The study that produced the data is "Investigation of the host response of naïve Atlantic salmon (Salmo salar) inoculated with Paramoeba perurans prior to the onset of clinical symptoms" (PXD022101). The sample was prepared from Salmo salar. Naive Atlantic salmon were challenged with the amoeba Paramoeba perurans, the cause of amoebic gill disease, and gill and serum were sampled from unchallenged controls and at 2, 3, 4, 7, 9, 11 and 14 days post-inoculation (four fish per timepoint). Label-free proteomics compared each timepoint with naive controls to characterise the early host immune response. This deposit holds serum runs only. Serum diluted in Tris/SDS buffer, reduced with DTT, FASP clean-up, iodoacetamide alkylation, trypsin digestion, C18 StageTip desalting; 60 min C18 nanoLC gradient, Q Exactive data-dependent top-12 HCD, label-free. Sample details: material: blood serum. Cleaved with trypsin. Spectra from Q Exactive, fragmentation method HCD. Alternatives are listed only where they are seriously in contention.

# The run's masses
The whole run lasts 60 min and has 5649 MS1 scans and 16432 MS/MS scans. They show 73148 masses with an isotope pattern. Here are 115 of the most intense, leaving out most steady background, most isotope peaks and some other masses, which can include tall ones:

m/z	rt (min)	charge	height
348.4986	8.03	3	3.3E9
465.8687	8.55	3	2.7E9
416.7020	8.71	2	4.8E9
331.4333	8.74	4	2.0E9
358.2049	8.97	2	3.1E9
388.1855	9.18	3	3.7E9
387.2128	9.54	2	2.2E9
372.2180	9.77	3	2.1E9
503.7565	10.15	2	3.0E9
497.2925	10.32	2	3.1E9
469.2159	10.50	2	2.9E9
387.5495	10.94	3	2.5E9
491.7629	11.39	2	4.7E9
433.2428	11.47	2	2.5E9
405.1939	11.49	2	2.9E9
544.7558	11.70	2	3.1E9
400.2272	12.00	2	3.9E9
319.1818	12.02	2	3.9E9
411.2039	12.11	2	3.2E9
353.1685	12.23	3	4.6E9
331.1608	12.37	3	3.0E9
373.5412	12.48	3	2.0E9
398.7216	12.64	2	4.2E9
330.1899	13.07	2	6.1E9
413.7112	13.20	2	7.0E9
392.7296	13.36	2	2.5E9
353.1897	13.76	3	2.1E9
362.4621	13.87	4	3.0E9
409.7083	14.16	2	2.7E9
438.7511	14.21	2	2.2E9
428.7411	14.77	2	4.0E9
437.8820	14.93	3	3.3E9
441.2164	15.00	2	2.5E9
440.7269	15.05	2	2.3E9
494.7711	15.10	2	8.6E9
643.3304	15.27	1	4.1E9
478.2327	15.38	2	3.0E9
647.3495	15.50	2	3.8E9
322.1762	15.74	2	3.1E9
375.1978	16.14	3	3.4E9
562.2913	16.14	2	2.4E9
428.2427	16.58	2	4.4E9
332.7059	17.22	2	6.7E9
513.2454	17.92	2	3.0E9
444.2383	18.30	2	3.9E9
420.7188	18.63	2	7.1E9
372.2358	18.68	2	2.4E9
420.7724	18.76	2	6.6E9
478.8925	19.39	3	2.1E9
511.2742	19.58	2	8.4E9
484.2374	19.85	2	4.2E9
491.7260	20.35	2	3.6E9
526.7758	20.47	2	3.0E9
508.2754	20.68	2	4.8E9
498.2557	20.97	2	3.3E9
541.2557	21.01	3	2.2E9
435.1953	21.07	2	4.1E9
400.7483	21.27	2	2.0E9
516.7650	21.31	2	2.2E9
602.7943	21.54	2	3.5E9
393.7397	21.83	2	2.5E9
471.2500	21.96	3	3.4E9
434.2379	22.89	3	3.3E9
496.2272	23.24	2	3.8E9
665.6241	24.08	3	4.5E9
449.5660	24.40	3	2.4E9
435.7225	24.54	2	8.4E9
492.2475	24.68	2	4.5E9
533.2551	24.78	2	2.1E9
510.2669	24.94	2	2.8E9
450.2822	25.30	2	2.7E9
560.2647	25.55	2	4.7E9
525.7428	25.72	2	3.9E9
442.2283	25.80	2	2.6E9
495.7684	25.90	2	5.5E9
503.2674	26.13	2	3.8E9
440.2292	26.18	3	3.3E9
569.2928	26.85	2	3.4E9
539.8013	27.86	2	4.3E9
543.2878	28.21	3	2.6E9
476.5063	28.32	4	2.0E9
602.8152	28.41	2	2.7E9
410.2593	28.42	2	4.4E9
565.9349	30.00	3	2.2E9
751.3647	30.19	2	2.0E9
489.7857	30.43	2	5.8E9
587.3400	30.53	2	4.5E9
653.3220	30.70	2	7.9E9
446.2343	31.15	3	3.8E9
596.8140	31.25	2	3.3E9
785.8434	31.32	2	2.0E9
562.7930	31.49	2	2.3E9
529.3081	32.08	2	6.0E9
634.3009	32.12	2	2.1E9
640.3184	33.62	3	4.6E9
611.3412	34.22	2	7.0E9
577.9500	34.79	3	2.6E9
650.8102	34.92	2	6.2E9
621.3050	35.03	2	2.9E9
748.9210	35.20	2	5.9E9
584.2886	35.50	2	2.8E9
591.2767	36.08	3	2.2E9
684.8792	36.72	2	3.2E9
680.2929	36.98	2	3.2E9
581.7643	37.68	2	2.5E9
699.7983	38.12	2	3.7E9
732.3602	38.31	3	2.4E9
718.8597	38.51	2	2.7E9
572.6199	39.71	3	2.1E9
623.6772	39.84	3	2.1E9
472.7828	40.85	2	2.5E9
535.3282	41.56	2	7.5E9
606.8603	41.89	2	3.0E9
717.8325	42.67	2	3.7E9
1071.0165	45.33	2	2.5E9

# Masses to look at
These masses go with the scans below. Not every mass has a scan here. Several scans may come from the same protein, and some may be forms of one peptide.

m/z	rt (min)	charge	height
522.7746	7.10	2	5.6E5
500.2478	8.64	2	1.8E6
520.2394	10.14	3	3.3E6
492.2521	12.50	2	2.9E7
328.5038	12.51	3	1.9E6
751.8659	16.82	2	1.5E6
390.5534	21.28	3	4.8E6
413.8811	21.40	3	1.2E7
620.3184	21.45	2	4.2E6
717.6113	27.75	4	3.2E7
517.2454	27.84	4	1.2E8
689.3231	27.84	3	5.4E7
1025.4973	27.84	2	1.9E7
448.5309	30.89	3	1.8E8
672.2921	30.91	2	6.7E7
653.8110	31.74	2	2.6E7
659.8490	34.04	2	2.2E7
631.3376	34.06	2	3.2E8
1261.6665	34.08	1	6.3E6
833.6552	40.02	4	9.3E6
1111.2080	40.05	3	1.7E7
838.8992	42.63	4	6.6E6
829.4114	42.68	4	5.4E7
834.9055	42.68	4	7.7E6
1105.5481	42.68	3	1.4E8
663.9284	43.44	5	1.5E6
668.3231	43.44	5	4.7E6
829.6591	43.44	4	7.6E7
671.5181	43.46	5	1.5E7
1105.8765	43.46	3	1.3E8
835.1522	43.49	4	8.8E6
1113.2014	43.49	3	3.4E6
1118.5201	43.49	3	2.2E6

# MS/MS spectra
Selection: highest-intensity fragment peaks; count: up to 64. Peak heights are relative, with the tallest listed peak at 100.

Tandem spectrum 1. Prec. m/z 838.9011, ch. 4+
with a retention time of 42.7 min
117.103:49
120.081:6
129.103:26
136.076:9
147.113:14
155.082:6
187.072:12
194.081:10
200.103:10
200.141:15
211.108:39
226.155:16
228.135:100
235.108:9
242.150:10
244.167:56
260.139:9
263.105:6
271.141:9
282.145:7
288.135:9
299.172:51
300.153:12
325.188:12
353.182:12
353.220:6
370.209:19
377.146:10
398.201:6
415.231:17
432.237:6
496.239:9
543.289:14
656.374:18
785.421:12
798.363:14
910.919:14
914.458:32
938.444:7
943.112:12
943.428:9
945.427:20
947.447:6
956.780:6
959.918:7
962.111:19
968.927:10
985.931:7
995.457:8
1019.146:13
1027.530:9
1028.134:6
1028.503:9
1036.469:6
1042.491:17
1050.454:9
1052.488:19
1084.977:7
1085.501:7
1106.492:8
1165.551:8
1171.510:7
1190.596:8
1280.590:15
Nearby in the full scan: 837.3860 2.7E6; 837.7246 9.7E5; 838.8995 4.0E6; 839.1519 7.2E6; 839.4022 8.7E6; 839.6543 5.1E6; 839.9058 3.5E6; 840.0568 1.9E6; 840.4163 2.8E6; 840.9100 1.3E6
Peak annotations: 129.103 -> y1-H2O, 136.076 -> immonium Y, 147.113 -> y1, 155.082 -> internal-GP, 200.103 -> internal-QA, 200.141 -> a2, 211.108 -> b2-NH3, 226.155 -> y2-H2O, 228.135 -> b2, 242.150 -> internal-LQ, 244.167 -> y2, 271.141 -> internal-QAA, 282.145 -> b3-NH3, 299.172 -> b3, 325.188 -> internal-AVGP, 353.182 -> b4-NH3, 370.209 -> b4, 398.201 -> y4-NH3, 415.231 -> y4, 543.289 -> y5, 656.374 -> y6, 785.421 -> y7, 914.458 -> y8, 943.112 -> y26+++, 962.111 -> y27+++, 1028.503 -> y19-H2O++, 1042.491 -> y30+++, 1190.596 -> y10
Candidate sequences:
  VQAAVGPMTESLGQGQGQAAKDYIEELQGNPK + a potassium ion in place of a proton (+37.956 Da) (site open) - 40%
  something else - 60%
Protein: Apolipoprotein A-II (LOC106605687, A0A1S3RYP1), if the peptide is right

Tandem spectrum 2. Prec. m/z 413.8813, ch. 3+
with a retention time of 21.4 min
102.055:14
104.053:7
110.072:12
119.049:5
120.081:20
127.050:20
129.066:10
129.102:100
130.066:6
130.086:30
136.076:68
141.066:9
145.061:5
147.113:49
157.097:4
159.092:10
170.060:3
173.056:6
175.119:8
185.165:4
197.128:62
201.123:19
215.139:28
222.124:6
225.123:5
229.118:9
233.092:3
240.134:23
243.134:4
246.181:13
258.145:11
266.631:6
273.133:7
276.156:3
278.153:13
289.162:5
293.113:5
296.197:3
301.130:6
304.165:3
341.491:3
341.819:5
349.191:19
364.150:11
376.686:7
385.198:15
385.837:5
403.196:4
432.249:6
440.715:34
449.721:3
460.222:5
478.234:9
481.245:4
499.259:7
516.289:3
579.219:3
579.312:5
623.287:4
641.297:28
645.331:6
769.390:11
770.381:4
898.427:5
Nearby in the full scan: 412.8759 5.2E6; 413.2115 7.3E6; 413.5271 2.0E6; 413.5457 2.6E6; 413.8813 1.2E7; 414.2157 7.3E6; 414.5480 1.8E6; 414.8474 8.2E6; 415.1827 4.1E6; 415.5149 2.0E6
Peak annotations: 102.055 -> a1, 104.053 -> immonium M, 129.102 -> y1-H2O, 130.086 -> y1-NH3, 136.076 -> immonium Y, 147.113 -> y1, 201.123 -> internal-VE-CO, 215.139 -> a2, 225.123 -> b2-H2O, 229.118 -> internal-VE, 240.134 -> internal-EK-H2O, 243.134 -> b2, 258.145 -> internal-EK, 278.153 -> y2, 293.113 -> internal-YE, 349.191 -> y3, 364.150 -> internal-YEA, 376.686 -> y6-NH3++, 385.198 -> y6++, 440.715 -> y7-H2O++, 449.721 -> y7++, 460.222 -> y4-H2O, 478.234 -> y4, 499.259 -> y8++, 623.287 -> y5-H2O, 641.297 -> y5, 769.390 -> y6, 898.427 -> y7
Candidate sequences:
  ELVEKYEAMK - 99%
Protein: Apolipoprotein A-II (LOC106605687, A0A1S3RYP1)

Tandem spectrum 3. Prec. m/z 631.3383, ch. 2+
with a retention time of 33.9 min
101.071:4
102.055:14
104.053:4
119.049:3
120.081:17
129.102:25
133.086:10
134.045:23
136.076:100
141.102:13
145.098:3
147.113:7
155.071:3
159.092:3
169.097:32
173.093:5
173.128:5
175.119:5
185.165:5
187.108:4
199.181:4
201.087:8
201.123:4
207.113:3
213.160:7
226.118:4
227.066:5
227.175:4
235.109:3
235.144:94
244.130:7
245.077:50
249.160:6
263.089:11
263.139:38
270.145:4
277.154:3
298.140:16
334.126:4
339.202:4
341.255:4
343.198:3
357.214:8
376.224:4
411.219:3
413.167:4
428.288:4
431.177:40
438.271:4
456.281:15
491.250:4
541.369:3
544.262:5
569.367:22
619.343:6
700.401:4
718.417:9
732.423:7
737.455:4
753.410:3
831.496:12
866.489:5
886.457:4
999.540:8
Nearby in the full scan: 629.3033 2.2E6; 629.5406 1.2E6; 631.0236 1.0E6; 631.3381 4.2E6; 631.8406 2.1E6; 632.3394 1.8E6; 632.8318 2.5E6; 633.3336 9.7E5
Peak annotations: 102.055 -> immonium E, 134.045 -> y1, 136.076 -> immonium Y, 141.102 -> internal-PA-CO, 169.097 -> internal-PA, 173.093 -> internal-AE-CO, 185.165 -> internal-VL-CO, 201.087 -> internal-AE, 213.160 -> internal-VL, 235.144 -> a2, 244.130 -> internal-DK, 245.077 -> y2-H2O, 249.160 -> internal-YL-CO, 263.089 -> y2, 263.139 -> b2, 277.154 -> internal-YL, 298.140 -> internal-PAE, 334.126 -> y3, 341.255 -> internal-KVL, 343.198 -> internal-DKV, 357.214 -> internal-LDK, 376.224 -> b3, 413.167 -> y4-H2O, 431.177 -> y4, 456.281 -> internal-LDKV, 491.250 -> b4, 544.262 -> y5, 619.343 -> b5, 700.401 -> b6-H2O, 718.417 -> b6, 753.410 -> y7-H2O, 831.496 -> b7, 886.457 -> y8, 999.540 -> y9
Candidate sequences:
  VYLDKVLPAED - 99%
Protein: a variant or close relative of Apolipoprotein A-II (LOC106605687, A0A1S3RYP1)

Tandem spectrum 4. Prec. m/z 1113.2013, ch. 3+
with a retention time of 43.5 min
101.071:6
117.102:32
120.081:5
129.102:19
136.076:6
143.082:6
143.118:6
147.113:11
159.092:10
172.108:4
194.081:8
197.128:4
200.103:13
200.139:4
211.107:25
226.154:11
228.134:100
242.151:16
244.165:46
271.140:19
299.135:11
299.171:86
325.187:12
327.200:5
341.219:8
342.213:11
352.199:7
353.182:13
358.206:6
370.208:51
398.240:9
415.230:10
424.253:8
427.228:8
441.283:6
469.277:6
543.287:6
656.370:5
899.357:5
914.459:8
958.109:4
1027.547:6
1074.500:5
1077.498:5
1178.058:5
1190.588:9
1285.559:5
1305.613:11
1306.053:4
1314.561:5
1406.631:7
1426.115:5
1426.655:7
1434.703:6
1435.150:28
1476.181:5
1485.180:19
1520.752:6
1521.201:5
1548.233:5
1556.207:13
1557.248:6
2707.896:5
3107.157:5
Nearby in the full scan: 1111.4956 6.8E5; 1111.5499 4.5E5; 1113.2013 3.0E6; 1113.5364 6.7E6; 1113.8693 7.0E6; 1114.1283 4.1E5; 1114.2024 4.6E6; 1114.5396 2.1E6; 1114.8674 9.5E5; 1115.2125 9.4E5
Peak annotations: 101.071 -> immonium Q, 129.102 -> y1-H2O, 136.076 -> immonium Y, 143.082 -> internal-AA, 147.113 -> y1, 172.108 -> internal-QA-CO, 200.103 -> internal-QA, 200.139 -> a2, 211.107 -> b2-NH3, 226.154 -> y2-H2O, 228.134 -> b2, 242.151 -> internal-LQ, 244.165 -> y2, 271.140 -> internal-QAA, 299.171 -> b3, 325.187 -> internal-AVGP, 342.213 -> a4, 352.199 -> b4-H2O, 353.182 -> b4-NH3, 358.206 -> y3, 370.208 -> b4, 415.230 -> y4, 441.283 -> a5, 469.277 -> b5, 543.287 -> y5, 656.370 -> y6, 914.459 -> y8, 1027.547 -> y9, 1074.500 -> b22++, 1077.498 -> y20++, 1190.588 -> y10, 1305.613 -> y11, 1426.655 -> y27-NH3++, 1435.150 -> y27++, 1476.181 -> y28-NH3++
Candidate sequences:
  VQAAVGPMTESLGEGQGQAAKDYIEELQGNPK with a sodium ion in place of a proton (+21.982 Da) (unlocalised) - 90%
Protein: Apolipoprotein A-II (LOC106605687, A0A1S3RYP1) (or a close relative)

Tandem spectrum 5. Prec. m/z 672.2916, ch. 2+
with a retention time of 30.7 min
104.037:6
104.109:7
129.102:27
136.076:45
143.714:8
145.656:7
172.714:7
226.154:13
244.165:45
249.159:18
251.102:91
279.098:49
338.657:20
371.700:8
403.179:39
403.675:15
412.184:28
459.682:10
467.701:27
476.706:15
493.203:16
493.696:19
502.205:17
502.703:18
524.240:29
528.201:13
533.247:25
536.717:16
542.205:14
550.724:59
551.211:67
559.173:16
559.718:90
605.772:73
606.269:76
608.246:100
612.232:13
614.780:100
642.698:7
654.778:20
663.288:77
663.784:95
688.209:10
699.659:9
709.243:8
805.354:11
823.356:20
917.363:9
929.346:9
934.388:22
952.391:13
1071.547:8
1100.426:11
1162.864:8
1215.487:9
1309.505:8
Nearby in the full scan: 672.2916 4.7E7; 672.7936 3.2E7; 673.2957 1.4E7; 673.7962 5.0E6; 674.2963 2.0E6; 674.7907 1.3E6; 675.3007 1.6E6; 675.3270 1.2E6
Peak annotations: 129.102 -> y1-H2O, 136.076 -> immonium Y, 226.154 -> y2-H2O, 244.165 -> y2, 251.102 -> a2, 279.098 -> b2, 467.701 -> y8-H2O++, 476.706 -> y8++, 524.240 -> y9-H2O++, 533.247 -> y9++, 559.173 -> b4, 605.772 -> y10-H2O++, 606.269 -> y10-NH3++, 614.780 -> y10++, 663.288 -> precursor-H2O++, 663.784 -> precursor-NH3++, 688.209 -> b5, 929.346 -> b7, 934.388 -> y8-H2O, 952.391 -> y8, 1100.426 -> b9
Candidate sequences:
  DYIEELQGNPK with a calcium ion in place of two protons (+37.947 Da); the site is not settled - 90%
Protein: Apolipoprotein A-II (LOC106605687, A0A1S3RYP1)

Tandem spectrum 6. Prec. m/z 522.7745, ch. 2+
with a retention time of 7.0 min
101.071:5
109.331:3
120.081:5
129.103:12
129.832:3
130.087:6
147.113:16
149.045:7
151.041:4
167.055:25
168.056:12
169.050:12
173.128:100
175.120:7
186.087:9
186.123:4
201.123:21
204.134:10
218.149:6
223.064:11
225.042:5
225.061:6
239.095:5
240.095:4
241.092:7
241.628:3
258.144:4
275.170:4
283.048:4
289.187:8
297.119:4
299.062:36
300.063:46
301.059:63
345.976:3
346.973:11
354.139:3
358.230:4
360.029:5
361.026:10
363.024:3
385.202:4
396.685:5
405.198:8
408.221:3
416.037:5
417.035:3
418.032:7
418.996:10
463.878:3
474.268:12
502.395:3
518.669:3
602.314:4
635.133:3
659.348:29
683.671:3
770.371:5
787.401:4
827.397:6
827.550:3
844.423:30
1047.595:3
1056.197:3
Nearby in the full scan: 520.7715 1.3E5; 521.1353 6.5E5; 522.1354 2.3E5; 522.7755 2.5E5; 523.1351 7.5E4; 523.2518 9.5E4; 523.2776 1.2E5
Peak annotations: 101.071 -> immonium Q, 129.103 -> y1-H2O, 130.087 -> y1-NH3, 147.113 -> y1, 173.128 -> a2, 201.123 -> b2, 218.149 -> y2, 258.144 -> b3, 289.187 -> y3, 474.268 -> y5, 659.348 -> y7, 770.371 -> y8-NH3, 787.401 -> y8, 827.397 -> b9, 844.423 -> y9
Candidate sequences:
  SLGQGQGQAAK - 99%
Protein: Apolipoprotein A-II (LOC106605687, A0A1S3RYP1)

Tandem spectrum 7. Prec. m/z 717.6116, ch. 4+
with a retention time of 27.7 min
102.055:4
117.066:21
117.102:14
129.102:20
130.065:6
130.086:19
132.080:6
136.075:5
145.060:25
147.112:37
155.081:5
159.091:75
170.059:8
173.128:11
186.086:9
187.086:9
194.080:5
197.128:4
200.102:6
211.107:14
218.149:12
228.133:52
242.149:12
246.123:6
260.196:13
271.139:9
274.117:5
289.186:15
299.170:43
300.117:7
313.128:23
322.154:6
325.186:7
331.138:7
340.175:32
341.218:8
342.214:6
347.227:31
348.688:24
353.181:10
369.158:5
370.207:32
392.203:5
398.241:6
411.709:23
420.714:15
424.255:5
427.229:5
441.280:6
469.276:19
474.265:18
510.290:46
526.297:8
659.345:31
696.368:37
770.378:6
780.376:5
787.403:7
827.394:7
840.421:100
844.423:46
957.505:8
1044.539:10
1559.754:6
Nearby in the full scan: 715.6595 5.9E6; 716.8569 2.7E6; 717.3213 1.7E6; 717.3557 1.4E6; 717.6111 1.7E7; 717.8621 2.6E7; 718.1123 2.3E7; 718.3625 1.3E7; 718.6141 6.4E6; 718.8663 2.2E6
Against scan 6, the neutral mass is about 1822.88 Da heavier. The peaks in common include that scan's y1, y2, y3, y5, y7, y8 and y9.
Peak annotations: 102.055 -> immonium E, 129.102 -> y1-H2O, 130.086 -> y1-NH3, 136.075 -> immonium Y, 147.112 -> y1, 197.128 -> b2-CH4SO, 218.149 -> y2, 228.133 -> internal-AVG, 242.149 -> internal-AAV, 271.139 -> internal-QAA, 289.186 -> y3, 299.170 -> internal-VQA, 325.186 -> internal-AVGP, 370.207 -> internal-VQAA, 474.265 -> y5, 659.345 -> y7, 770.378 -> y8-NH3, 787.403 -> y8, 827.394 -> y9-NH3, 844.423 -> y9, 957.505 -> y10, 1044.539 -> y11
Candidate sequences:
  LM[Oxidation]NAYSKVQAAVGPM[Oxidation]TESLGQGQGQAAK - 75%
  LNM[Oxidation]AYSKVQAAVGPM[Oxidation]TESLGQGQGQAAK - 10%
Two adjacent residues could be the other way round.
Protein: Apolipoprotein A-II (LOC106605687, A0A1S3RYP1), if the peptide is right

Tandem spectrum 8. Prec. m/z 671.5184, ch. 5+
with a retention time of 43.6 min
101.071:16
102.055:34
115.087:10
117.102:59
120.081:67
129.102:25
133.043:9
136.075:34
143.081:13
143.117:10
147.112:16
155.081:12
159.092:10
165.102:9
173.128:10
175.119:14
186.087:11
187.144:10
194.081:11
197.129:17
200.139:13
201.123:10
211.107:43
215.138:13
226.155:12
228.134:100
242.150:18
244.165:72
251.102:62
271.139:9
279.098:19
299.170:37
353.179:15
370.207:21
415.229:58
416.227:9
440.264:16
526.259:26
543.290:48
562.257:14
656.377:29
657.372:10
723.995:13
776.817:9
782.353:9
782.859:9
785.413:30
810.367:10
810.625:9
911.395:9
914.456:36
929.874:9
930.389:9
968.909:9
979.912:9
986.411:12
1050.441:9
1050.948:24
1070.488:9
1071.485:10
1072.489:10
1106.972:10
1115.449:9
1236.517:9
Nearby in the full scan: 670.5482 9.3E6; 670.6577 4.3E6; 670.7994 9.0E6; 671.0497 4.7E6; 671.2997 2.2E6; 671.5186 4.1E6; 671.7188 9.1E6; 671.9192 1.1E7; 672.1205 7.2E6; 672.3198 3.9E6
Peak annotations: 101.071 -> immonium Q, 102.055 -> immonium E, 115.087 -> internal-AA-CO, 129.102 -> y1-H2O, 136.075 -> immonium Y, 143.081 -> internal-AA, 147.112 -> y1, 155.081 -> internal-GP, 173.128 -> internal-SL-CO, 186.087 -> internal-GQ, 200.139 -> a2, 201.123 -> internal-SL, 211.107 -> b2-NH3, 226.155 -> y2-H2O, 228.134 -> b2, 242.150 -> internal-LQ, 244.165 -> y2, 251.102 -> internal-DY-CO, 271.139 -> internal-QAA, 279.098 -> internal-DY, 299.170 -> b3, 353.179 -> b4-NH3, 370.207 -> b4, 415.229 -> y4, 526.259 -> y5-NH3, 543.290 -> y5, 656.377 -> y6, 723.995 -> y20+++, 785.413 -> y7, 914.456 -> y8
Candidate sequences:
  VQAAVGPMTESLGEGQGQAAKDYIEELQGNPK, carrying a calcium ion in place of two protons (+37.947 Da) at an undetermined site - 40%
  something else - 60%
Protein: Apolipoprotein A-II (LOC106605687, A0A1S3RYP1) (or a close relative), if the peptide is right

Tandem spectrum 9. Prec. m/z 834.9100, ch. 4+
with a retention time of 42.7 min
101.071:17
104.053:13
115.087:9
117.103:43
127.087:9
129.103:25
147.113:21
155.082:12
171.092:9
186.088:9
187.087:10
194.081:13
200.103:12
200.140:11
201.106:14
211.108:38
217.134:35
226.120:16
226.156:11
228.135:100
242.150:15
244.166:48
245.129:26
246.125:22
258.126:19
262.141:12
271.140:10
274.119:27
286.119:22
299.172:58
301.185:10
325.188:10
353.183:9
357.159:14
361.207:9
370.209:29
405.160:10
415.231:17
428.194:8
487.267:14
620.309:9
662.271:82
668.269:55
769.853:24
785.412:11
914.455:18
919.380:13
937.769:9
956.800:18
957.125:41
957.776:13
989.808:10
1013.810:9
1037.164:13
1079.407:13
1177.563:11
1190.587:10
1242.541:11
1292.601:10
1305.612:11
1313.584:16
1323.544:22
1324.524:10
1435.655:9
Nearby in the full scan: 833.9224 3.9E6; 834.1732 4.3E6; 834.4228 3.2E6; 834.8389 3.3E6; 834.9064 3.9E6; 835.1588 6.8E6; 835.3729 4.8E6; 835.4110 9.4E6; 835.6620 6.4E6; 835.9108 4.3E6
Peak annotations: 101.071 -> immonium Q, 104.053 -> immonium M, 129.103 -> y1-H2O, 147.113 -> y1, 171.092 -> y3-NH3++, 200.140 -> a2, 211.108 -> b2-NH3, 226.156 -> y2-H2O, 228.135 -> b2, 242.150 -> internal-AAV, 244.166 -> y2, 271.140 -> internal-QAA, 299.172 -> b3, 325.188 -> internal-AVGP, 353.183 -> b4-NH3, 370.209 -> b4, 415.231 -> y4, 785.412 -> y7, 914.455 -> y8, 937.769 -> y26+++, 956.800 -> y27+++, 989.808 -> y28+++, 1037.164 -> y30+++, 1190.587 -> y10, 1305.612 -> y11
Candidate sequences:
  VQAAVGPMTESLGQGQGQAAKDYIEELQGNPK with a sodium ion in place of a proton (+21.982 Da); the site is not settled - 40%
  something else - 60%
Protein: Apolipoprotein A-II (LOC106605687, A0A1S3RYP1), if the peptide is right

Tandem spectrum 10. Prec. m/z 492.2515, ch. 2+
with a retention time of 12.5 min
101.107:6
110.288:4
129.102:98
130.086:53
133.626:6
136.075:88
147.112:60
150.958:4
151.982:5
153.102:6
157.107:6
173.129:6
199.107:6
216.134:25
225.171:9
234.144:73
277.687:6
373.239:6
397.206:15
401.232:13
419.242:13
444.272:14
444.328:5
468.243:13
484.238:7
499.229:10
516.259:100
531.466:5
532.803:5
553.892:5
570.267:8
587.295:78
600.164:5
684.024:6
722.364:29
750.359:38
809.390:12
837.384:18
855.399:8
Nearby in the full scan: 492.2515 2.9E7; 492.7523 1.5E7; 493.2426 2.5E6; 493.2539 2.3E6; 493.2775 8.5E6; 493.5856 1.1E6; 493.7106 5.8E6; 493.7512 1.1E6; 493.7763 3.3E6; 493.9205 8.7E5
Peak annotations: 101.107 -> immonium K, 129.102 -> y1-H2O, 130.086 -> y1-NH3, 136.075 -> immonium Y, 147.112 -> y1, 216.134 -> y2-H2O, 234.144 -> y2, 373.239 -> a3, 397.206 -> y3, 401.232 -> b3, 468.243 -> y4, 499.229 -> b4-NH3, 516.259 -> b4, 570.267 -> b5-NH3, 587.295 -> b5, 722.364 -> a6, 750.359 -> b6, 809.390 -> y7-H2O, 837.384 -> b7
Candidate sequences:
  RLMN[Deamidated]AYSK - 99%
Protein: Apolipoprotein A-II (LOC106605687, A0A1S3RYP1)

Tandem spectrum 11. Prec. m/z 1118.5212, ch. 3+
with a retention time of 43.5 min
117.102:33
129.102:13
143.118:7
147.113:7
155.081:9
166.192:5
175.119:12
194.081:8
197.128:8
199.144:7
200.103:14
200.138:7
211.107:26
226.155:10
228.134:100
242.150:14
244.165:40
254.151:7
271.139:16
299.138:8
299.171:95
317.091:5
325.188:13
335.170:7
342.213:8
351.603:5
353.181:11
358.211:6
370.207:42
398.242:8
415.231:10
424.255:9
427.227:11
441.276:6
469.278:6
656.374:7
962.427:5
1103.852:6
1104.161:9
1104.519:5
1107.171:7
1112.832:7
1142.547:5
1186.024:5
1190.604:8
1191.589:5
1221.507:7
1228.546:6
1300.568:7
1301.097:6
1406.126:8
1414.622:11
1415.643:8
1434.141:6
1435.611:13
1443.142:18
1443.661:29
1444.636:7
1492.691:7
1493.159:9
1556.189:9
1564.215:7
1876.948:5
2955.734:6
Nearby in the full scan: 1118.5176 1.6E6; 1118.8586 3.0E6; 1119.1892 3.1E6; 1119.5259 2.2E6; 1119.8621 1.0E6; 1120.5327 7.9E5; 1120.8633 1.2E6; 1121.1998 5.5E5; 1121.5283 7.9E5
Peak annotations: 129.102 -> y1-H2O, 147.113 -> y1, 155.081 -> internal-GP, 200.103 -> internal-QA, 200.138 -> a2, 211.107 -> b2-NH3, 226.155 -> y2-H2O, 228.134 -> b2, 242.150 -> internal-LQ, 244.165 -> y2, 254.151 -> internal-VGP, 271.139 -> internal-QAA, 299.171 -> b3, 325.188 -> internal-AVGP, 342.213 -> a4, 353.181 -> b4-NH3, 358.211 -> y3, 370.207 -> b4, 415.231 -> y4, 469.278 -> b5, 656.374 -> y6, 1112.832 -> precursor-NH3+++, 1190.604 -> y10, 1406.126 -> b27++, 1414.622 -> y26++, 1434.141 -> y27-H2O++, 1443.142 -> y27++, 1492.691 -> y28++
Candidate sequences:
  VQAAVGPMTESLGEGQGQAAKDYIEELQGNPK, carrying a calcium ion in place of two protons (+37.947 Da) at an undetermined site - 40%
  something else - 60%
Protein: Apolipoprotein A-II (LOC106605687, A0A1S3RYP1) (or a close relative), if the peptide is right

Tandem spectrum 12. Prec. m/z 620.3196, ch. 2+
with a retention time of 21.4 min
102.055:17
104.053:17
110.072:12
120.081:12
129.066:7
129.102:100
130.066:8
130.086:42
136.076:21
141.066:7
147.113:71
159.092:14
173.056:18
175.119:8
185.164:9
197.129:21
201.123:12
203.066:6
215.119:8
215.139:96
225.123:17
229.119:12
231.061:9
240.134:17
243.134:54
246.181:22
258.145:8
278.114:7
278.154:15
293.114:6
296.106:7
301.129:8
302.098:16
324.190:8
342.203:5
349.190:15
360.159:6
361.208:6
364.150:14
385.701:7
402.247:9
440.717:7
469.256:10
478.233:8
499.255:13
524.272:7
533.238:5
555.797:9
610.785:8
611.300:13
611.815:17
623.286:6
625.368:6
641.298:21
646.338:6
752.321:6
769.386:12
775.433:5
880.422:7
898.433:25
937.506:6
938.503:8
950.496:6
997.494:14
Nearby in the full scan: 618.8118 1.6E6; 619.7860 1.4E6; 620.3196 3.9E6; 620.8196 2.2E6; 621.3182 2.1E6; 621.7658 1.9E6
The same neutral mass as scan 2, in a different charge state and at about the same time. The peaks in common include scan 2's y1, y2, y3, y4, y5, y6, y7 and y8++.
Peak annotations: 102.055 -> a1, 104.053 -> immonium M, 129.102 -> y1-H2O, 130.086 -> y1-NH3, 136.076 -> immonium Y, 147.113 -> y1, 201.123 -> internal-VE-CO, 215.139 -> a2, 225.123 -> b2-H2O, 229.119 -> internal-VE, 240.134 -> internal-EK-H2O, 243.134 -> b2, 258.145 -> internal-EK, 278.154 -> y2, 293.114 -> internal-YE, 324.190 -> b3-H2O, 342.203 -> b3, 349.190 -> y3, 364.150 -> internal-YEA, 440.717 -> y7-H2O++, 478.233 -> y4, 499.255 -> y8++, 555.797 -> y9++, 623.286 -> y5-H2O, 641.298 -> y5, 769.386 -> y6, 880.422 -> y7-H2O, 898.433 -> y7, 997.494 -> y8
Candidate sequences:
  ELVEKYEAMK - 99%
Protein: Apolipoprotein A-II (LOC106605687, A0A1S3RYP1)

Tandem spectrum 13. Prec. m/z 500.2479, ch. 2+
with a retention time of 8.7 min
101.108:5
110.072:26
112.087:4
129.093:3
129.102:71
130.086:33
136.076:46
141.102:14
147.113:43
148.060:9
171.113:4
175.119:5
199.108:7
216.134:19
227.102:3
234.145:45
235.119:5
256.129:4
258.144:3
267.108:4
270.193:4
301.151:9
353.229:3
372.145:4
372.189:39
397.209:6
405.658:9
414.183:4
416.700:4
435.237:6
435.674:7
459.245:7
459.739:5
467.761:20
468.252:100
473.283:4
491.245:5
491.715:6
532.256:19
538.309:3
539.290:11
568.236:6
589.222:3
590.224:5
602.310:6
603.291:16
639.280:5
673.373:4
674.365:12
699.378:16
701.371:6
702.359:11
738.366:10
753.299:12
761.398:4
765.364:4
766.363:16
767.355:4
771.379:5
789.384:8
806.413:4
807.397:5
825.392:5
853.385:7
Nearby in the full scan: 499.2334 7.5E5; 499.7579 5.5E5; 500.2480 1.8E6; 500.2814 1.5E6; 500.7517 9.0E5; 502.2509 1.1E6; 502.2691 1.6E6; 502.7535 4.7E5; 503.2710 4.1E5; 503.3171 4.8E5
Against scan 10, the neutral mass is about 15.99 Da heavier. Shared peaks include that scan's y1, y2, y3 and y4. Shifted by that mass: scan 10's b4 to 532.256, b5 to 603.291, b6 to 766.363, b7 to 853.385.
Peak annotations: 101.108 -> immonium K, 112.087 -> immonium R-NH3, 129.102 -> y1-H2O, 130.086 -> y1-NH3, 136.076 -> immonium Y, 147.113 -> y1, 216.134 -> y2-H2O, 234.145 -> y2, 270.193 -> b2, 353.229 -> b3-CH4SO, 397.209 -> y3, 468.252 -> y4, 491.245 -> precursor-H2O++, 532.256 -> b4, 539.290 -> b5-CH4SO, 603.291 -> b5, 702.359 -> b6-CH4SO, 766.363 -> b6, 789.384 -> b7-CH4SO, 825.392 -> y7-H2O, 853.385 -> b7
Candidate sequences:
  RLM[Oxidation]N[Deamidated]AYSK - 98%
Protein: Apolipoprotein A-II (LOC106605687, A0A1S3RYP1)

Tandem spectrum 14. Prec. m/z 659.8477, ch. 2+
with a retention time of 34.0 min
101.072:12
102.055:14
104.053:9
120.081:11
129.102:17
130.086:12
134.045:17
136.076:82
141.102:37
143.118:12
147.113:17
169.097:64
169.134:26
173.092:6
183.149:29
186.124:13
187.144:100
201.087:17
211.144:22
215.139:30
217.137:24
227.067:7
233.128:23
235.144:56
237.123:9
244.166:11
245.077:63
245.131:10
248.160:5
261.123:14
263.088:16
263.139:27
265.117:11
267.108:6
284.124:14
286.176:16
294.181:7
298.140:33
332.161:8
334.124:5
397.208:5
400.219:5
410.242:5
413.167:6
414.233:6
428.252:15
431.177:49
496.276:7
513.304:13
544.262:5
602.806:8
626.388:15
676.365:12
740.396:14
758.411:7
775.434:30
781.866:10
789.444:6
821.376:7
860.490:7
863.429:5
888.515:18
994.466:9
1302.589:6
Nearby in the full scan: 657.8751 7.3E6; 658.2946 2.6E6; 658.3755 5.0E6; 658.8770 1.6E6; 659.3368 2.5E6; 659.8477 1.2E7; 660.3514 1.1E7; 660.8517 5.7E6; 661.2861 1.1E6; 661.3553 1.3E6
Compared with scan 3, this peptide measures about 57.02 Da heavier. Shared peaks include that scan's b2, y1, y2, y3, y4 and y5. Moved by the same mass: scan 3's b5 to 676.365, b6 to 775.434, b7 to 888.515.
Peak annotations: 102.055 -> immonium E, 134.045 -> y1, 136.076 -> immonium Y, 235.144 -> a2, 245.077 -> y2-H2O, 245.131 -> b2-H2O, 263.088 -> y2, 263.139 -> b2, 298.140 -> internal-PAE, 334.124 -> y3, 400.219 -> internal-DK[Carbamidomethyl]V, 413.167 -> y4-H2O, 414.233 -> internal-LDK[Carbamidomethyl], 431.177 -> y4, 513.304 -> internal-LDK[Carbamidomethyl]V, 544.262 -> y5, 676.365 -> b5, 758.411 -> b6-NH3, 775.434 -> b6, 888.515 -> b7
Candidate sequences:
  VYLDK[Carbamidomethyl]VLPAED - 70%
  something else - 30%
Protein: a variant or close relative of Apolipoprotein A-II (LOC106605687, A0A1S3RYP1), if the peptide is right

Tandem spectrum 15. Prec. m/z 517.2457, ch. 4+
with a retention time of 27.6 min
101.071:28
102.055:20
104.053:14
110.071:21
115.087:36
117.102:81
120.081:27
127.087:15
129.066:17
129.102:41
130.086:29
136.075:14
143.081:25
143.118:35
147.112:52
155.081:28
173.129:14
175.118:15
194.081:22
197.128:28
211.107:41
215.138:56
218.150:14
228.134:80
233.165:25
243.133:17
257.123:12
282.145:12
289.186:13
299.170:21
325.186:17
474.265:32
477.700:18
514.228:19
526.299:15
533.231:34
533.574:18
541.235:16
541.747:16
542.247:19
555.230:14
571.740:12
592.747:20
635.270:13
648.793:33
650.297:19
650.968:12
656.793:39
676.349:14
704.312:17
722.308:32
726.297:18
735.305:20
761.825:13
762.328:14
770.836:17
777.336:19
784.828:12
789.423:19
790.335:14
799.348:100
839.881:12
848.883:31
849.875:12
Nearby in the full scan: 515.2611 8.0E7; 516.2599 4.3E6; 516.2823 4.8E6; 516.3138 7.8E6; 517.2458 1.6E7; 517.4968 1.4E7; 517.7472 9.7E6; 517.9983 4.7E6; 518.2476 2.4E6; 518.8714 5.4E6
Compared with scan 6, the neutral mass is about 1021.42 Da heavier. The peaks in common include that scan's y1, y2, y3 and y5.
Peak annotations: 101.071 -> immonium Q, 104.053 -> immonium M, 129.102 -> y1-H2O, 130.086 -> y1-NH3, 147.112 -> y1, 211.107 -> b2-NH3, 218.150 -> y2, 228.134 -> b2, 257.123 -> internal-GQA, 282.145 -> b3-NH3, 289.186 -> y3, 299.170 -> b3, 325.186 -> internal-AVGP, 474.265 -> y5, 526.299 -> b6, 656.793 -> y13++, 722.308 -> y14++, 761.825 -> y15-H2O++, 762.328 -> y15-NH3++, 770.836 -> y15++, 790.335 -> y16-H2O++, 799.348 -> y16++, 839.881 -> y17-H2O++, 848.883 -> y17++
Candidate sequences:
  VQAAVGPMTESLGQGQGQAAK + a calcium ion in place of two protons (+37.947 Da) (site open) - 90%
Protein: Apolipoprotein A-II (LOC106605687, A0A1S3RYP1)

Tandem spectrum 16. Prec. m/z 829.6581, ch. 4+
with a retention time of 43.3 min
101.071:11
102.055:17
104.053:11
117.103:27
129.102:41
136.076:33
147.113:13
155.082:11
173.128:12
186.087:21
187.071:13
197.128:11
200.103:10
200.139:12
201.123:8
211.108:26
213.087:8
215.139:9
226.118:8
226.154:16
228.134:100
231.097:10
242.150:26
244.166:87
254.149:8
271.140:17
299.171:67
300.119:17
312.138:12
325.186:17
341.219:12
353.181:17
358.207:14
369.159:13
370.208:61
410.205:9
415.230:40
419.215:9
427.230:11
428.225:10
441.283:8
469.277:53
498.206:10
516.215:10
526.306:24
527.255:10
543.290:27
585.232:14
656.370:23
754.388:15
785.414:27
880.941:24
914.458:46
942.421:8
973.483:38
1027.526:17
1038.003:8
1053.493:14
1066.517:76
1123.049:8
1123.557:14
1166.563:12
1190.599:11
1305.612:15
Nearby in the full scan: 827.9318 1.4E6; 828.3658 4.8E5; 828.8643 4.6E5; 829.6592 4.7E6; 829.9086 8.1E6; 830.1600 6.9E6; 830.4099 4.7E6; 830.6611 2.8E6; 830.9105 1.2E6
Relative to scan 4, the neutral mass is about 21.98 Da lighter. Shared peaks include scan 4's y1, y2, y3, y4, y5, y6, y8 and y10. Moved by the same mass, divided by the ion's charge: scan 4's y20++ to 1066.517.
Peak annotations: 101.071 -> immonium Q, 102.055 -> immonium E, 104.053 -> immonium M, 129.102 -> y1-H2O, 136.076 -> immonium Y, 147.113 -> y1, 155.082 -> internal-GP, 173.128 -> internal-SL-CO, 186.087 -> internal-GQ, 187.071 -> internal-GE, 200.103 -> internal-QA, 200.139 -> a2, 201.123 -> internal-SL, 211.108 -> b2-NH3, 213.087 -> internal-TE-H2O, 226.154 -> y2-H2O, 228.134 -> b2, 231.097 -> internal-TE, 242.150 -> internal-LQ, 244.166 -> y2, 254.149 -> internal-VGP, 271.140 -> internal-QAA, 299.171 -> b3, 325.186 -> internal-AVGP, 353.181 -> b4-NH3, 358.207 -> y3, 370.208 -> b4, 415.230 -> y4, 441.283 -> a5, 469.277 -> b5, 543.290 -> y5, 656.370 -> y6, 754.388 -> b8, 785.414 -> y7, 880.941 -> y16++, 914.458 -> y8, 973.483 -> y18++, 1038.003 -> y19++, 1053.493 -> b11-H2O, 1066.517 -> y20++, 1123.049 -> y21++, 1123.557 -> y21++ iso1, 1166.563 -> y22++, 1190.599 -> y10
Candidate sequences:
  VQAAVGPMTESLGEGQGQAAKDYIEELQGNPK - 99%
Protein: Apolipoprotein A-II (LOC106605687, A0A1S3RYP1) (or a close relative)

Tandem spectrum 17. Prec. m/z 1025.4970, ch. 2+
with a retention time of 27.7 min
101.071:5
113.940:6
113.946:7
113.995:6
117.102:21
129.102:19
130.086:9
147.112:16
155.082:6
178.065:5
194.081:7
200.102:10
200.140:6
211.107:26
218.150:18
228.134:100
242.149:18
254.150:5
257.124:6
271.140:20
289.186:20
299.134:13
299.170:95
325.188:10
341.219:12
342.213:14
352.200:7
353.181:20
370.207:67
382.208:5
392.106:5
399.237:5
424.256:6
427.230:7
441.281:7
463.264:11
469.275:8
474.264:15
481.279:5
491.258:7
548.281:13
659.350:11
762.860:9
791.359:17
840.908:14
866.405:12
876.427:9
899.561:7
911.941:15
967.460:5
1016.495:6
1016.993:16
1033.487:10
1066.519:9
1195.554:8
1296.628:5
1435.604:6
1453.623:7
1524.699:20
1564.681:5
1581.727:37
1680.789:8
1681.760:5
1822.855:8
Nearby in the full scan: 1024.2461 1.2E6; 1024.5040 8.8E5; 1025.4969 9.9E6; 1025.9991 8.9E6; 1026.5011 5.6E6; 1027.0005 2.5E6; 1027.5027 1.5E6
Peak annotations: none made
Candidate sequences: no confident match

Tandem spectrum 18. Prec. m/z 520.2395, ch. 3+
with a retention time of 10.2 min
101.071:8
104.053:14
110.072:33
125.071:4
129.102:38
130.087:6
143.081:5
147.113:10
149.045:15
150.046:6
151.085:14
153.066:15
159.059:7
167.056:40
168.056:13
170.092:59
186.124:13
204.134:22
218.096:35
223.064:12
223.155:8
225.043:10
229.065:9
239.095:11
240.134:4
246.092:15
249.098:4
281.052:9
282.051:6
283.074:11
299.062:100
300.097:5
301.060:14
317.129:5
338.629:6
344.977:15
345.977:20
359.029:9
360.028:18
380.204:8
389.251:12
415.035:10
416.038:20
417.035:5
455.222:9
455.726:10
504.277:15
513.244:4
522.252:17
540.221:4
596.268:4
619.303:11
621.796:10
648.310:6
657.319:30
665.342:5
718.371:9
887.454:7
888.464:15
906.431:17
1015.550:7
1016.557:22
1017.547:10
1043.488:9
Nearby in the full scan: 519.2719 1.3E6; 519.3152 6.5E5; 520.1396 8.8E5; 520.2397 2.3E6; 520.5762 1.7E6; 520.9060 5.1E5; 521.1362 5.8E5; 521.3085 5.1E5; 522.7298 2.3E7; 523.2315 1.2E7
Peak annotations: 101.071 -> immonium Q, 104.053 -> immonium M, 110.072 -> immonium H, 129.102 -> y1-H2O, 130.087 -> y1-NH3, 147.113 -> y1, 186.124 -> y2-H2O, 204.134 -> y2, 218.096 -> a2, 229.065 -> b2-NH3, 246.092 -> b2, 300.097 -> b3-NH3, 317.129 -> b3, 389.251 -> y4, 504.277 -> y5, 513.244 -> y10-H2O++, 522.252 -> y10++, 619.303 -> y6, 621.796 -> y12++, 648.310 -> y13-H2O++, 657.319 -> y13++, 718.371 -> y7, 906.431 -> y9, 1043.488 -> y10
Candidate sequences:
  NMAAQHGMVDDGKGK - 99%
Protein: Macrophage-capping protein (LOC106568976, A0A1S3LWQ4)

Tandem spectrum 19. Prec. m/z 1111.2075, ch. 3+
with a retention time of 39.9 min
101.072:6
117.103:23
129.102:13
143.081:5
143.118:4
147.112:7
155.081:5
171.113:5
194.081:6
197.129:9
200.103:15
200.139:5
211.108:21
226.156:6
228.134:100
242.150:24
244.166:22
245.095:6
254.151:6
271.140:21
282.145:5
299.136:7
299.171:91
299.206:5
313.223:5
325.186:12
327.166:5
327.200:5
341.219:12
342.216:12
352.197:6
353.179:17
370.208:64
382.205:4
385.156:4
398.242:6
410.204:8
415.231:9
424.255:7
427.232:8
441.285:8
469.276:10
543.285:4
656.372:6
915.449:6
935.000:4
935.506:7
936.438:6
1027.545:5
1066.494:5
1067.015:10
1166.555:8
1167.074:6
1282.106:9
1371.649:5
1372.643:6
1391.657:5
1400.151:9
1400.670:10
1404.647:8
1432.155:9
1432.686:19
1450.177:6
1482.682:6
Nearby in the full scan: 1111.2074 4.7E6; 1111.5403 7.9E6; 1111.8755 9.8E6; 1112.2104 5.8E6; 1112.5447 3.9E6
Against scan 16, the neutral mass is about 16.00 Da heavier. Shared peaks include scan 16's b3, b4, b5, y1, y2, y4, y5 and y6.
Peak annotations: 101.072 -> immonium Q, 129.102 -> y1-H2O, 143.081 -> internal-AA, 143.118 -> internal-AV-CO, 147.112 -> y1, 155.081 -> internal-GP, 171.113 -> internal-AV, 200.103 -> internal-QA, 200.139 -> a2, 211.108 -> b2-NH3, 226.156 -> y2-H2O, 228.134 -> b2, 242.150 -> internal-LQ, 244.166 -> y2, 245.095 -> internal-PM[Oxidation], 254.151 -> internal-VGP, 271.140 -> internal-QAA, 282.145 -> b3-NH3, 299.171 -> b3, 325.186 -> internal-AVGP, 342.216 -> a4, 352.197 -> b4-H2O, 353.179 -> b4-NH3, 370.208 -> b4, 415.231 -> y4, 441.285 -> a5, 469.276 -> b5, 543.285 -> y5, 656.372 -> y6, 1027.545 -> y9, 1432.155 -> y27++, 1450.177 -> b28-H2O++
Candidate sequences:
  VQAAVGPM[Oxidation]TESLGEGQGQAAKDYIEELQGNPK - 90%
Protein: Apolipoprotein A-II (LOC106605687, A0A1S3RYP1) (or a close relative)

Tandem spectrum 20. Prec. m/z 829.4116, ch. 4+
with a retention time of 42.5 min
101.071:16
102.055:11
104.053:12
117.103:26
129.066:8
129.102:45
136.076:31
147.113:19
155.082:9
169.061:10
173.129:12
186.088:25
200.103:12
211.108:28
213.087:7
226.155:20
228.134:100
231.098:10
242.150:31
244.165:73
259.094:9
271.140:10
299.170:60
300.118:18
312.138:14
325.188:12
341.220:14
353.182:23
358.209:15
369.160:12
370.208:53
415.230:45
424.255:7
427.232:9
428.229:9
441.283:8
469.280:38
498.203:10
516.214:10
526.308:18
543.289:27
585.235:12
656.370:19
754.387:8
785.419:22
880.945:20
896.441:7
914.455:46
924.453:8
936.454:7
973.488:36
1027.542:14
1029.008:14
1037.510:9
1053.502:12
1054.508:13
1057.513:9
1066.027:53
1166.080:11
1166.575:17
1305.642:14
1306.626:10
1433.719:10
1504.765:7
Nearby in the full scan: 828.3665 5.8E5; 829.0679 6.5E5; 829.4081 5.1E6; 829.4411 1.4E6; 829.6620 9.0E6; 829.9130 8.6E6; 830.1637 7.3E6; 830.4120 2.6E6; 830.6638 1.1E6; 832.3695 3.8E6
Against scan 15, the neutral mass is about 1248.66 Da heavier. Shared peaks include scan 15's b2, b3, b6 and y1.
Peak annotations: 101.071 -> immonium Q, 102.055 -> immonium E, 104.053 -> immonium M, 129.102 -> y1-H2O, 136.076 -> immonium Y, 147.113 -> y1, 155.082 -> internal-GP, 186.088 -> internal-GQ, 200.103 -> internal-QA, 211.108 -> b2-NH3, 213.087 -> internal-TE-H2O, 226.155 -> y2-H2O, 228.134 -> b2, 231.098 -> internal-TE, 242.150 -> internal-LQ, 244.165 -> y2, 259.094 -> internal-EE, 271.140 -> internal-QAA, 299.170 -> b3, 325.188 -> internal-AVGP, 353.182 -> b4-NH3, 358.209 -> y3, 370.208 -> b4, 415.230 -> y4, 441.283 -> a5, 469.280 -> b5, 526.308 -> b6, 543.289 -> y5, 656.370 -> y6, 754.387 -> b8, 785.419 -> y7, 880.945 -> y16++, 896.441 -> y8-H2O, 914.455 -> y8, 936.454 -> y17-NH3++, 973.488 -> y18++, 1027.542 -> y9, 1029.008 -> y19-NH3++, 1037.510 -> y19++, 1053.502 -> b11-H2O, 1054.508 -> b11-H2O iso1, 1057.513 -> y20-NH3++, 1066.027 -> y20++, 1166.080 -> y22++, 1166.575 -> b12-H2O, 1305.642 -> y11, 1433.719 -> y12, 1504.765 -> y13
Candidate sequences:
  VQAAVGPMTESLGQGQGQAAKDYIEELQGNPK - 99%
Protein: Apolipoprotein A-II (LOC106605687, A0A1S3RYP1)

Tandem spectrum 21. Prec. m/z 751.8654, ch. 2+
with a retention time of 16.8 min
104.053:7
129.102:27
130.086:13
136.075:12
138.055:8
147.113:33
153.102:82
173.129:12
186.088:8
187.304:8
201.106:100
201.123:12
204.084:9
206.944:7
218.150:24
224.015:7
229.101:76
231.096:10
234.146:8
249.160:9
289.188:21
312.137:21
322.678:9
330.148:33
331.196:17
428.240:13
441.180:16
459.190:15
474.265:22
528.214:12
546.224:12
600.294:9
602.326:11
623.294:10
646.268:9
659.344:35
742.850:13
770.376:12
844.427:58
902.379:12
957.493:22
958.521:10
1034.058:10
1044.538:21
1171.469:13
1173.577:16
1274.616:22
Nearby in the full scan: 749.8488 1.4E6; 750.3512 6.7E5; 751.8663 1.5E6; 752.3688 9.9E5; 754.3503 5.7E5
Compared with scan 6, this peptide measures about 458.18 Da heavier. Shared peaks include scan 6's y1, y2, y3, y5, y7 and y9.
Peak annotations: 104.053 -> immonium M, 129.102 -> y1-H2O, 130.086 -> y1-NH3, 147.113 -> y1, 186.088 -> internal-GQ, 201.106 -> a2, 201.123 -> y2-NH3, 218.150 -> y2, 229.101 -> b2, 231.096 -> internal-TE, 289.188 -> y3, 312.137 -> b3-H2O, 330.148 -> b3, 441.180 -> b4-H2O, 459.190 -> b4, 474.265 -> y5, 528.214 -> b5-H2O, 546.224 -> b5, 602.326 -> y6, 659.344 -> y7, 742.850 -> precursor-H2O++, 770.376 -> y8-NH3, 844.427 -> y9, 957.493 -> y10, 1044.538 -> y11, 1173.577 -> y12, 1274.616 -> y13
Candidate sequences:
  PMTESLGQGQGQAAK - 99%
Protein: Apolipoprotein A-II (LOC106605687, A0A1S3RYP1)

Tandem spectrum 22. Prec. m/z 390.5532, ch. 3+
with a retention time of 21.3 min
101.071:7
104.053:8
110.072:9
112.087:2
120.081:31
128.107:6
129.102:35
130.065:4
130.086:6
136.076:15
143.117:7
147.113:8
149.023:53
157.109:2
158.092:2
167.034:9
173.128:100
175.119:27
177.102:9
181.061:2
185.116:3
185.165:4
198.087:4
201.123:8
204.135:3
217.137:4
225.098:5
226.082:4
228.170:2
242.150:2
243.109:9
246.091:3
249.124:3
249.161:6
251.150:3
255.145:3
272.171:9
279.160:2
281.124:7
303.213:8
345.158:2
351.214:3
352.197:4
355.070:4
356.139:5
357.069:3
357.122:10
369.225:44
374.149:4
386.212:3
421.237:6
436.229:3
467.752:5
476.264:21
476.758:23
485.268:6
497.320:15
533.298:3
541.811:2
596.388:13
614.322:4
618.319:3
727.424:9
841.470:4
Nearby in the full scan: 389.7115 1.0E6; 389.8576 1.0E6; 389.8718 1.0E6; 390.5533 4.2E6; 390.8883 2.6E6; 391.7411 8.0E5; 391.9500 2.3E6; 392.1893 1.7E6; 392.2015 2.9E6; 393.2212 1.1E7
Peak annotations: 101.071 -> immonium Q, 104.053 -> immonium M, 112.087 -> immonium R-NH3, 157.109 -> y1-H2O, 158.092 -> y1-NH3, 173.128 -> a2, 175.119 -> y1, 185.116 -> y3++, 201.123 -> b2, 228.170 -> internal-VK, 242.150 -> internal-LQ, 243.109 -> internal-QN, 246.091 -> internal-NM, 249.161 -> y4++, 255.145 -> y2-NH3, 272.171 -> y2, 345.158 -> internal-NMV, 351.214 -> y3-H2O, 352.197 -> y3-NH3, 369.225 -> y3, 374.149 -> internal-QNM, 421.237 -> y7++, 476.758 -> y8-NH3++, 485.268 -> y8++, 497.320 -> y4, 533.298 -> y9-NH3++, 541.811 -> y9++, 596.388 -> y5, 727.424 -> y6, 841.470 -> y7
Candidate sequences:
  SLQNMVKPPR - 99%
Protein: Macrophage-capping protein (LOC106568976, A0A1S3LWQ4)

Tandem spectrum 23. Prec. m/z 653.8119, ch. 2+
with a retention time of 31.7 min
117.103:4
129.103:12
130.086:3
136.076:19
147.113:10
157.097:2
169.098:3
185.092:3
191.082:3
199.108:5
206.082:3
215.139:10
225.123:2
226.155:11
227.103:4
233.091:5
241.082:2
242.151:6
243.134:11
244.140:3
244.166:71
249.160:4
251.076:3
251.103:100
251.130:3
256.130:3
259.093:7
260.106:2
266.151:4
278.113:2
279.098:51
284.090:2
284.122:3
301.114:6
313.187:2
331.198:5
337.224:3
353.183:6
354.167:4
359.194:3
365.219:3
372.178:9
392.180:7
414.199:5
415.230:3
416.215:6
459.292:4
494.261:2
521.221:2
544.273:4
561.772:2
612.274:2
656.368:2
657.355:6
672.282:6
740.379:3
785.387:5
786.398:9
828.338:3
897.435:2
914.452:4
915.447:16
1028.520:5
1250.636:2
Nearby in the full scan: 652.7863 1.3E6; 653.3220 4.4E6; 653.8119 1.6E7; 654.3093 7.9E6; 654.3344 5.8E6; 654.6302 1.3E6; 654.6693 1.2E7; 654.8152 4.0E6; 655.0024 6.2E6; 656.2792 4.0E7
Compared with scan 5, this peptide measures about 36.96 Da lighter. The peaks in common include scan 5's b2 and y2. Shifted by that mass: that scan's y8 to 915.447.
Peak annotations: 129.103 -> y1-H2O, 130.086 -> y1-NH3, 136.076 -> immonium Y, 147.113 -> y1, 215.139 -> internal-IE-CO, 225.123 -> internal-IE-H2O, 226.155 -> y2-H2O, 241.082 -> internal-EE-H2O, 242.151 -> internal-LQ, 243.134 -> internal-IE, 244.166 -> y2, 251.103 -> a2, 259.093 -> internal-EE, 279.098 -> b2, 301.114 -> internal-QGN[Deamidated], 354.167 -> internal-IEE-H2O, 359.194 -> y3, 372.178 -> internal-IEE, 392.180 -> b3, 414.199 -> internal-LQGN[Deamidated], 416.215 -> y4, 521.221 -> b4, 544.273 -> y5, 657.355 -> y6, 786.398 -> y7, 897.435 -> y8-H2O, 915.447 -> y8, 1028.520 -> y9
Candidate sequences:
  DYIEELQGN[Deamidated]PK - 98%
Protein: Apolipoprotein A-II (LOC106605687, A0A1S3RYP1)

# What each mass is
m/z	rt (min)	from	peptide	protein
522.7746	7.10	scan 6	SLGQGQGQAAK	Apolipoprotein A-II (A0A1S3RYP1)
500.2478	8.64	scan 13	RLM[Oxidation]N[Deamidated]AYSK	Apolipoprotein A-II (A0A1S3RYP1)
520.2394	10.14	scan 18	NMAAQHGMVDDGKGK	Macrophage-capping protein (A0A1S3LWQ4)
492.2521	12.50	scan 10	RLMN[Deamidated]AYSK	Apolipoprotein A-II (A0A1S3RYP1)
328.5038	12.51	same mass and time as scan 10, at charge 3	RLMN[Deamidated]AYSK	Apolipoprotein A-II (A0A1S3RYP1)
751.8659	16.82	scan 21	PMTESLGQGQGQAAK	Apolipoprotein A-II (A0A1S3RYP1)
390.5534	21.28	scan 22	SLQNMVKPPR	Macrophage-capping protein (A0A1S3LWQ4)
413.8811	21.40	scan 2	ELVEKYEAMK	Apolipoprotein A-II (A0A1S3RYP1)
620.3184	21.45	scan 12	ELVEKYEAMK	Apolipoprotein A-II (A0A1S3RYP1)
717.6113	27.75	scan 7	LM[Oxidation]NAYSKVQAAVGPM[Oxidation]TESLGQGQGQAAK (uncertain)	Apolipoprotein A-II (A0A1S3RYP1), if the peptide is right
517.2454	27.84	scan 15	VQAAVGPMTESLGQGQGQAAK and a calcium ion in place of two protons (+37.947 Da), position not fixed by the fragments	Apolipoprotein A-II (A0A1S3RYP1)
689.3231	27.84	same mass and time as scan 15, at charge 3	VQAAVGPMTESLGQGQGQAAK plus a calcium ion in place of two protons (+37.947 Da), site not determined	Apolipoprotein A-II (A0A1S3RYP1)
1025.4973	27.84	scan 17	unassigned	-
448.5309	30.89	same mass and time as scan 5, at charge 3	DYIEELQGNPK, carrying a calcium ion in place of two protons (+37.947 Da) at an undetermined site	Apolipoprotein A-II (A0A1S3RYP1)
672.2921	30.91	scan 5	DYIEELQGNPK and a calcium ion in place of two protons (+37.947 Da), position not fixed by the fragments	Apolipoprotein A-II (A0A1S3RYP1)
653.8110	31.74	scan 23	DYIEELQGN[Deamidated]PK	Apolipoprotein A-II (A0A1S3RYP1)
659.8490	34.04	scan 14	VYLDK[Carbamidomethyl]VLPAED (uncertain)	a variant or close relative of Apolipoprotein A-II (A0A1S3RYP1), if the peptide is right
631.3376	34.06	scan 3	VYLDKVLPAED	a variant or close relative of Apolipoprotein A-II (A0A1S3RYP1)
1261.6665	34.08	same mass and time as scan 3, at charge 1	VYLDKVLPAED	a variant or close relative of Apolipoprotein A-II (A0A1S3RYP1)
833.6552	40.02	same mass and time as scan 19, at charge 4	VQAAVGPM[Oxidation]TESLGEGQGQAAKDYIEELQGNPK	Apolipoprotein A-II (A0A1S3RYP1) (or a close relative)
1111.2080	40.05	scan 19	VQAAVGPM[Oxidation]TESLGEGQGQAAKDYIEELQGNPK	Apolipoprotein A-II (A0A1S3RYP1) (or a close relative)
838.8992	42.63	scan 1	VQAAVGPMTESLGQGQGQAAKDYIEELQGNPK plus a potassium ion in place of a proton (+37.956 Da), site not determined (only a guess)	Apolipoprotein A-II (A0A1S3RYP1), if the peptide is right
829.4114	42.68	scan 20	VQAAVGPMTESLGQGQGQAAKDYIEELQGNPK	Apolipoprotein A-II (A0A1S3RYP1)
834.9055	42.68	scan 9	VQAAVGPMTESLGQGQGQAAKDYIEELQGNPK plus a sodium ion in place of a proton (+21.982 Da), site not determined (only a guess)	Apolipoprotein A-II (A0A1S3RYP1), if the peptide is right
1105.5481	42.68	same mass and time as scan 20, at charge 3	VQAAVGPMTESLGQGQGQAAKDYIEELQGNPK	Apolipoprotein A-II (A0A1S3RYP1)
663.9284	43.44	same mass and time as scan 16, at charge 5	VQAAVGPMTESLGEGQGQAAKDYIEELQGNPK	Apolipoprotein A-II (A0A1S3RYP1) (or a close relative)
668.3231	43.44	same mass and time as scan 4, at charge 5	VQAAVGPMTESLGEGQGQAAKDYIEELQGNPK, carrying a sodium ion in place of a proton (+21.982 Da) at an undetermined site	Apolipoprotein A-II (A0A1S3RYP1) (or a close relative)
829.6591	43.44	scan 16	VQAAVGPMTESLGEGQGQAAKDYIEELQGNPK	Apolipoprotein A-II (A0A1S3RYP1) (or a close relative)
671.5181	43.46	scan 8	VQAAVGPMTESLGEGQGQAAKDYIEELQGNPK and a calcium ion in place of two protons (+37.947 Da), position not fixed by the fragments (only a guess)	Apolipoprotein A-II (A0A1S3RYP1) (or a close relative), if the peptide is right
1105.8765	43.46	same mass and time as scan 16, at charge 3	VQAAVGPMTESLGEGQGQAAKDYIEELQGNPK	Apolipoprotein A-II (A0A1S3RYP1) (or a close relative)
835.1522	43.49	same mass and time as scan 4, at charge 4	VQAAVGPMTESLGEGQGQAAKDYIEELQGNPK and a sodium ion in place of a proton (+21.982 Da), position not fixed by the fragments	Apolipoprotein A-II (A0A1S3RYP1) (or a close relative)
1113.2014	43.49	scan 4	VQAAVGPMTESLGEGQGQAAKDYIEELQGNPK and a sodium ion in place of a proton (+21.982 Da), position not fixed by the fragments	Apolipoprotein A-II (A0A1S3RYP1) (or a close relative)
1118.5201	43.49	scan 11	VQAAVGPMTESLGEGQGQAAKDYIEELQGNPK with a calcium ion in place of two protons (+37.947 Da) (unlocalised) (only a guess)	Apolipoprotein A-II (A0A1S3RYP1) (or a close relative), if the peptide is right

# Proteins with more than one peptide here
- Scans 2, 3, 4, 5, 6, 10, 12, 13, 15, 16, 19, 20, 21 and 23: 9 peptides of Apolipoprotein A-II (LOC106605687, A0A1S3RYP1) or of its close relatives. Scans 1, 7, 8, 9, 11 and 14 may belong here too.
- Scans 18 and 22: 2 peptides of Macrophage-capping protein (LOC106568976, A0A1S3LWQ4). These scans cover residues 376-390 and 600-609 of its 720 residues.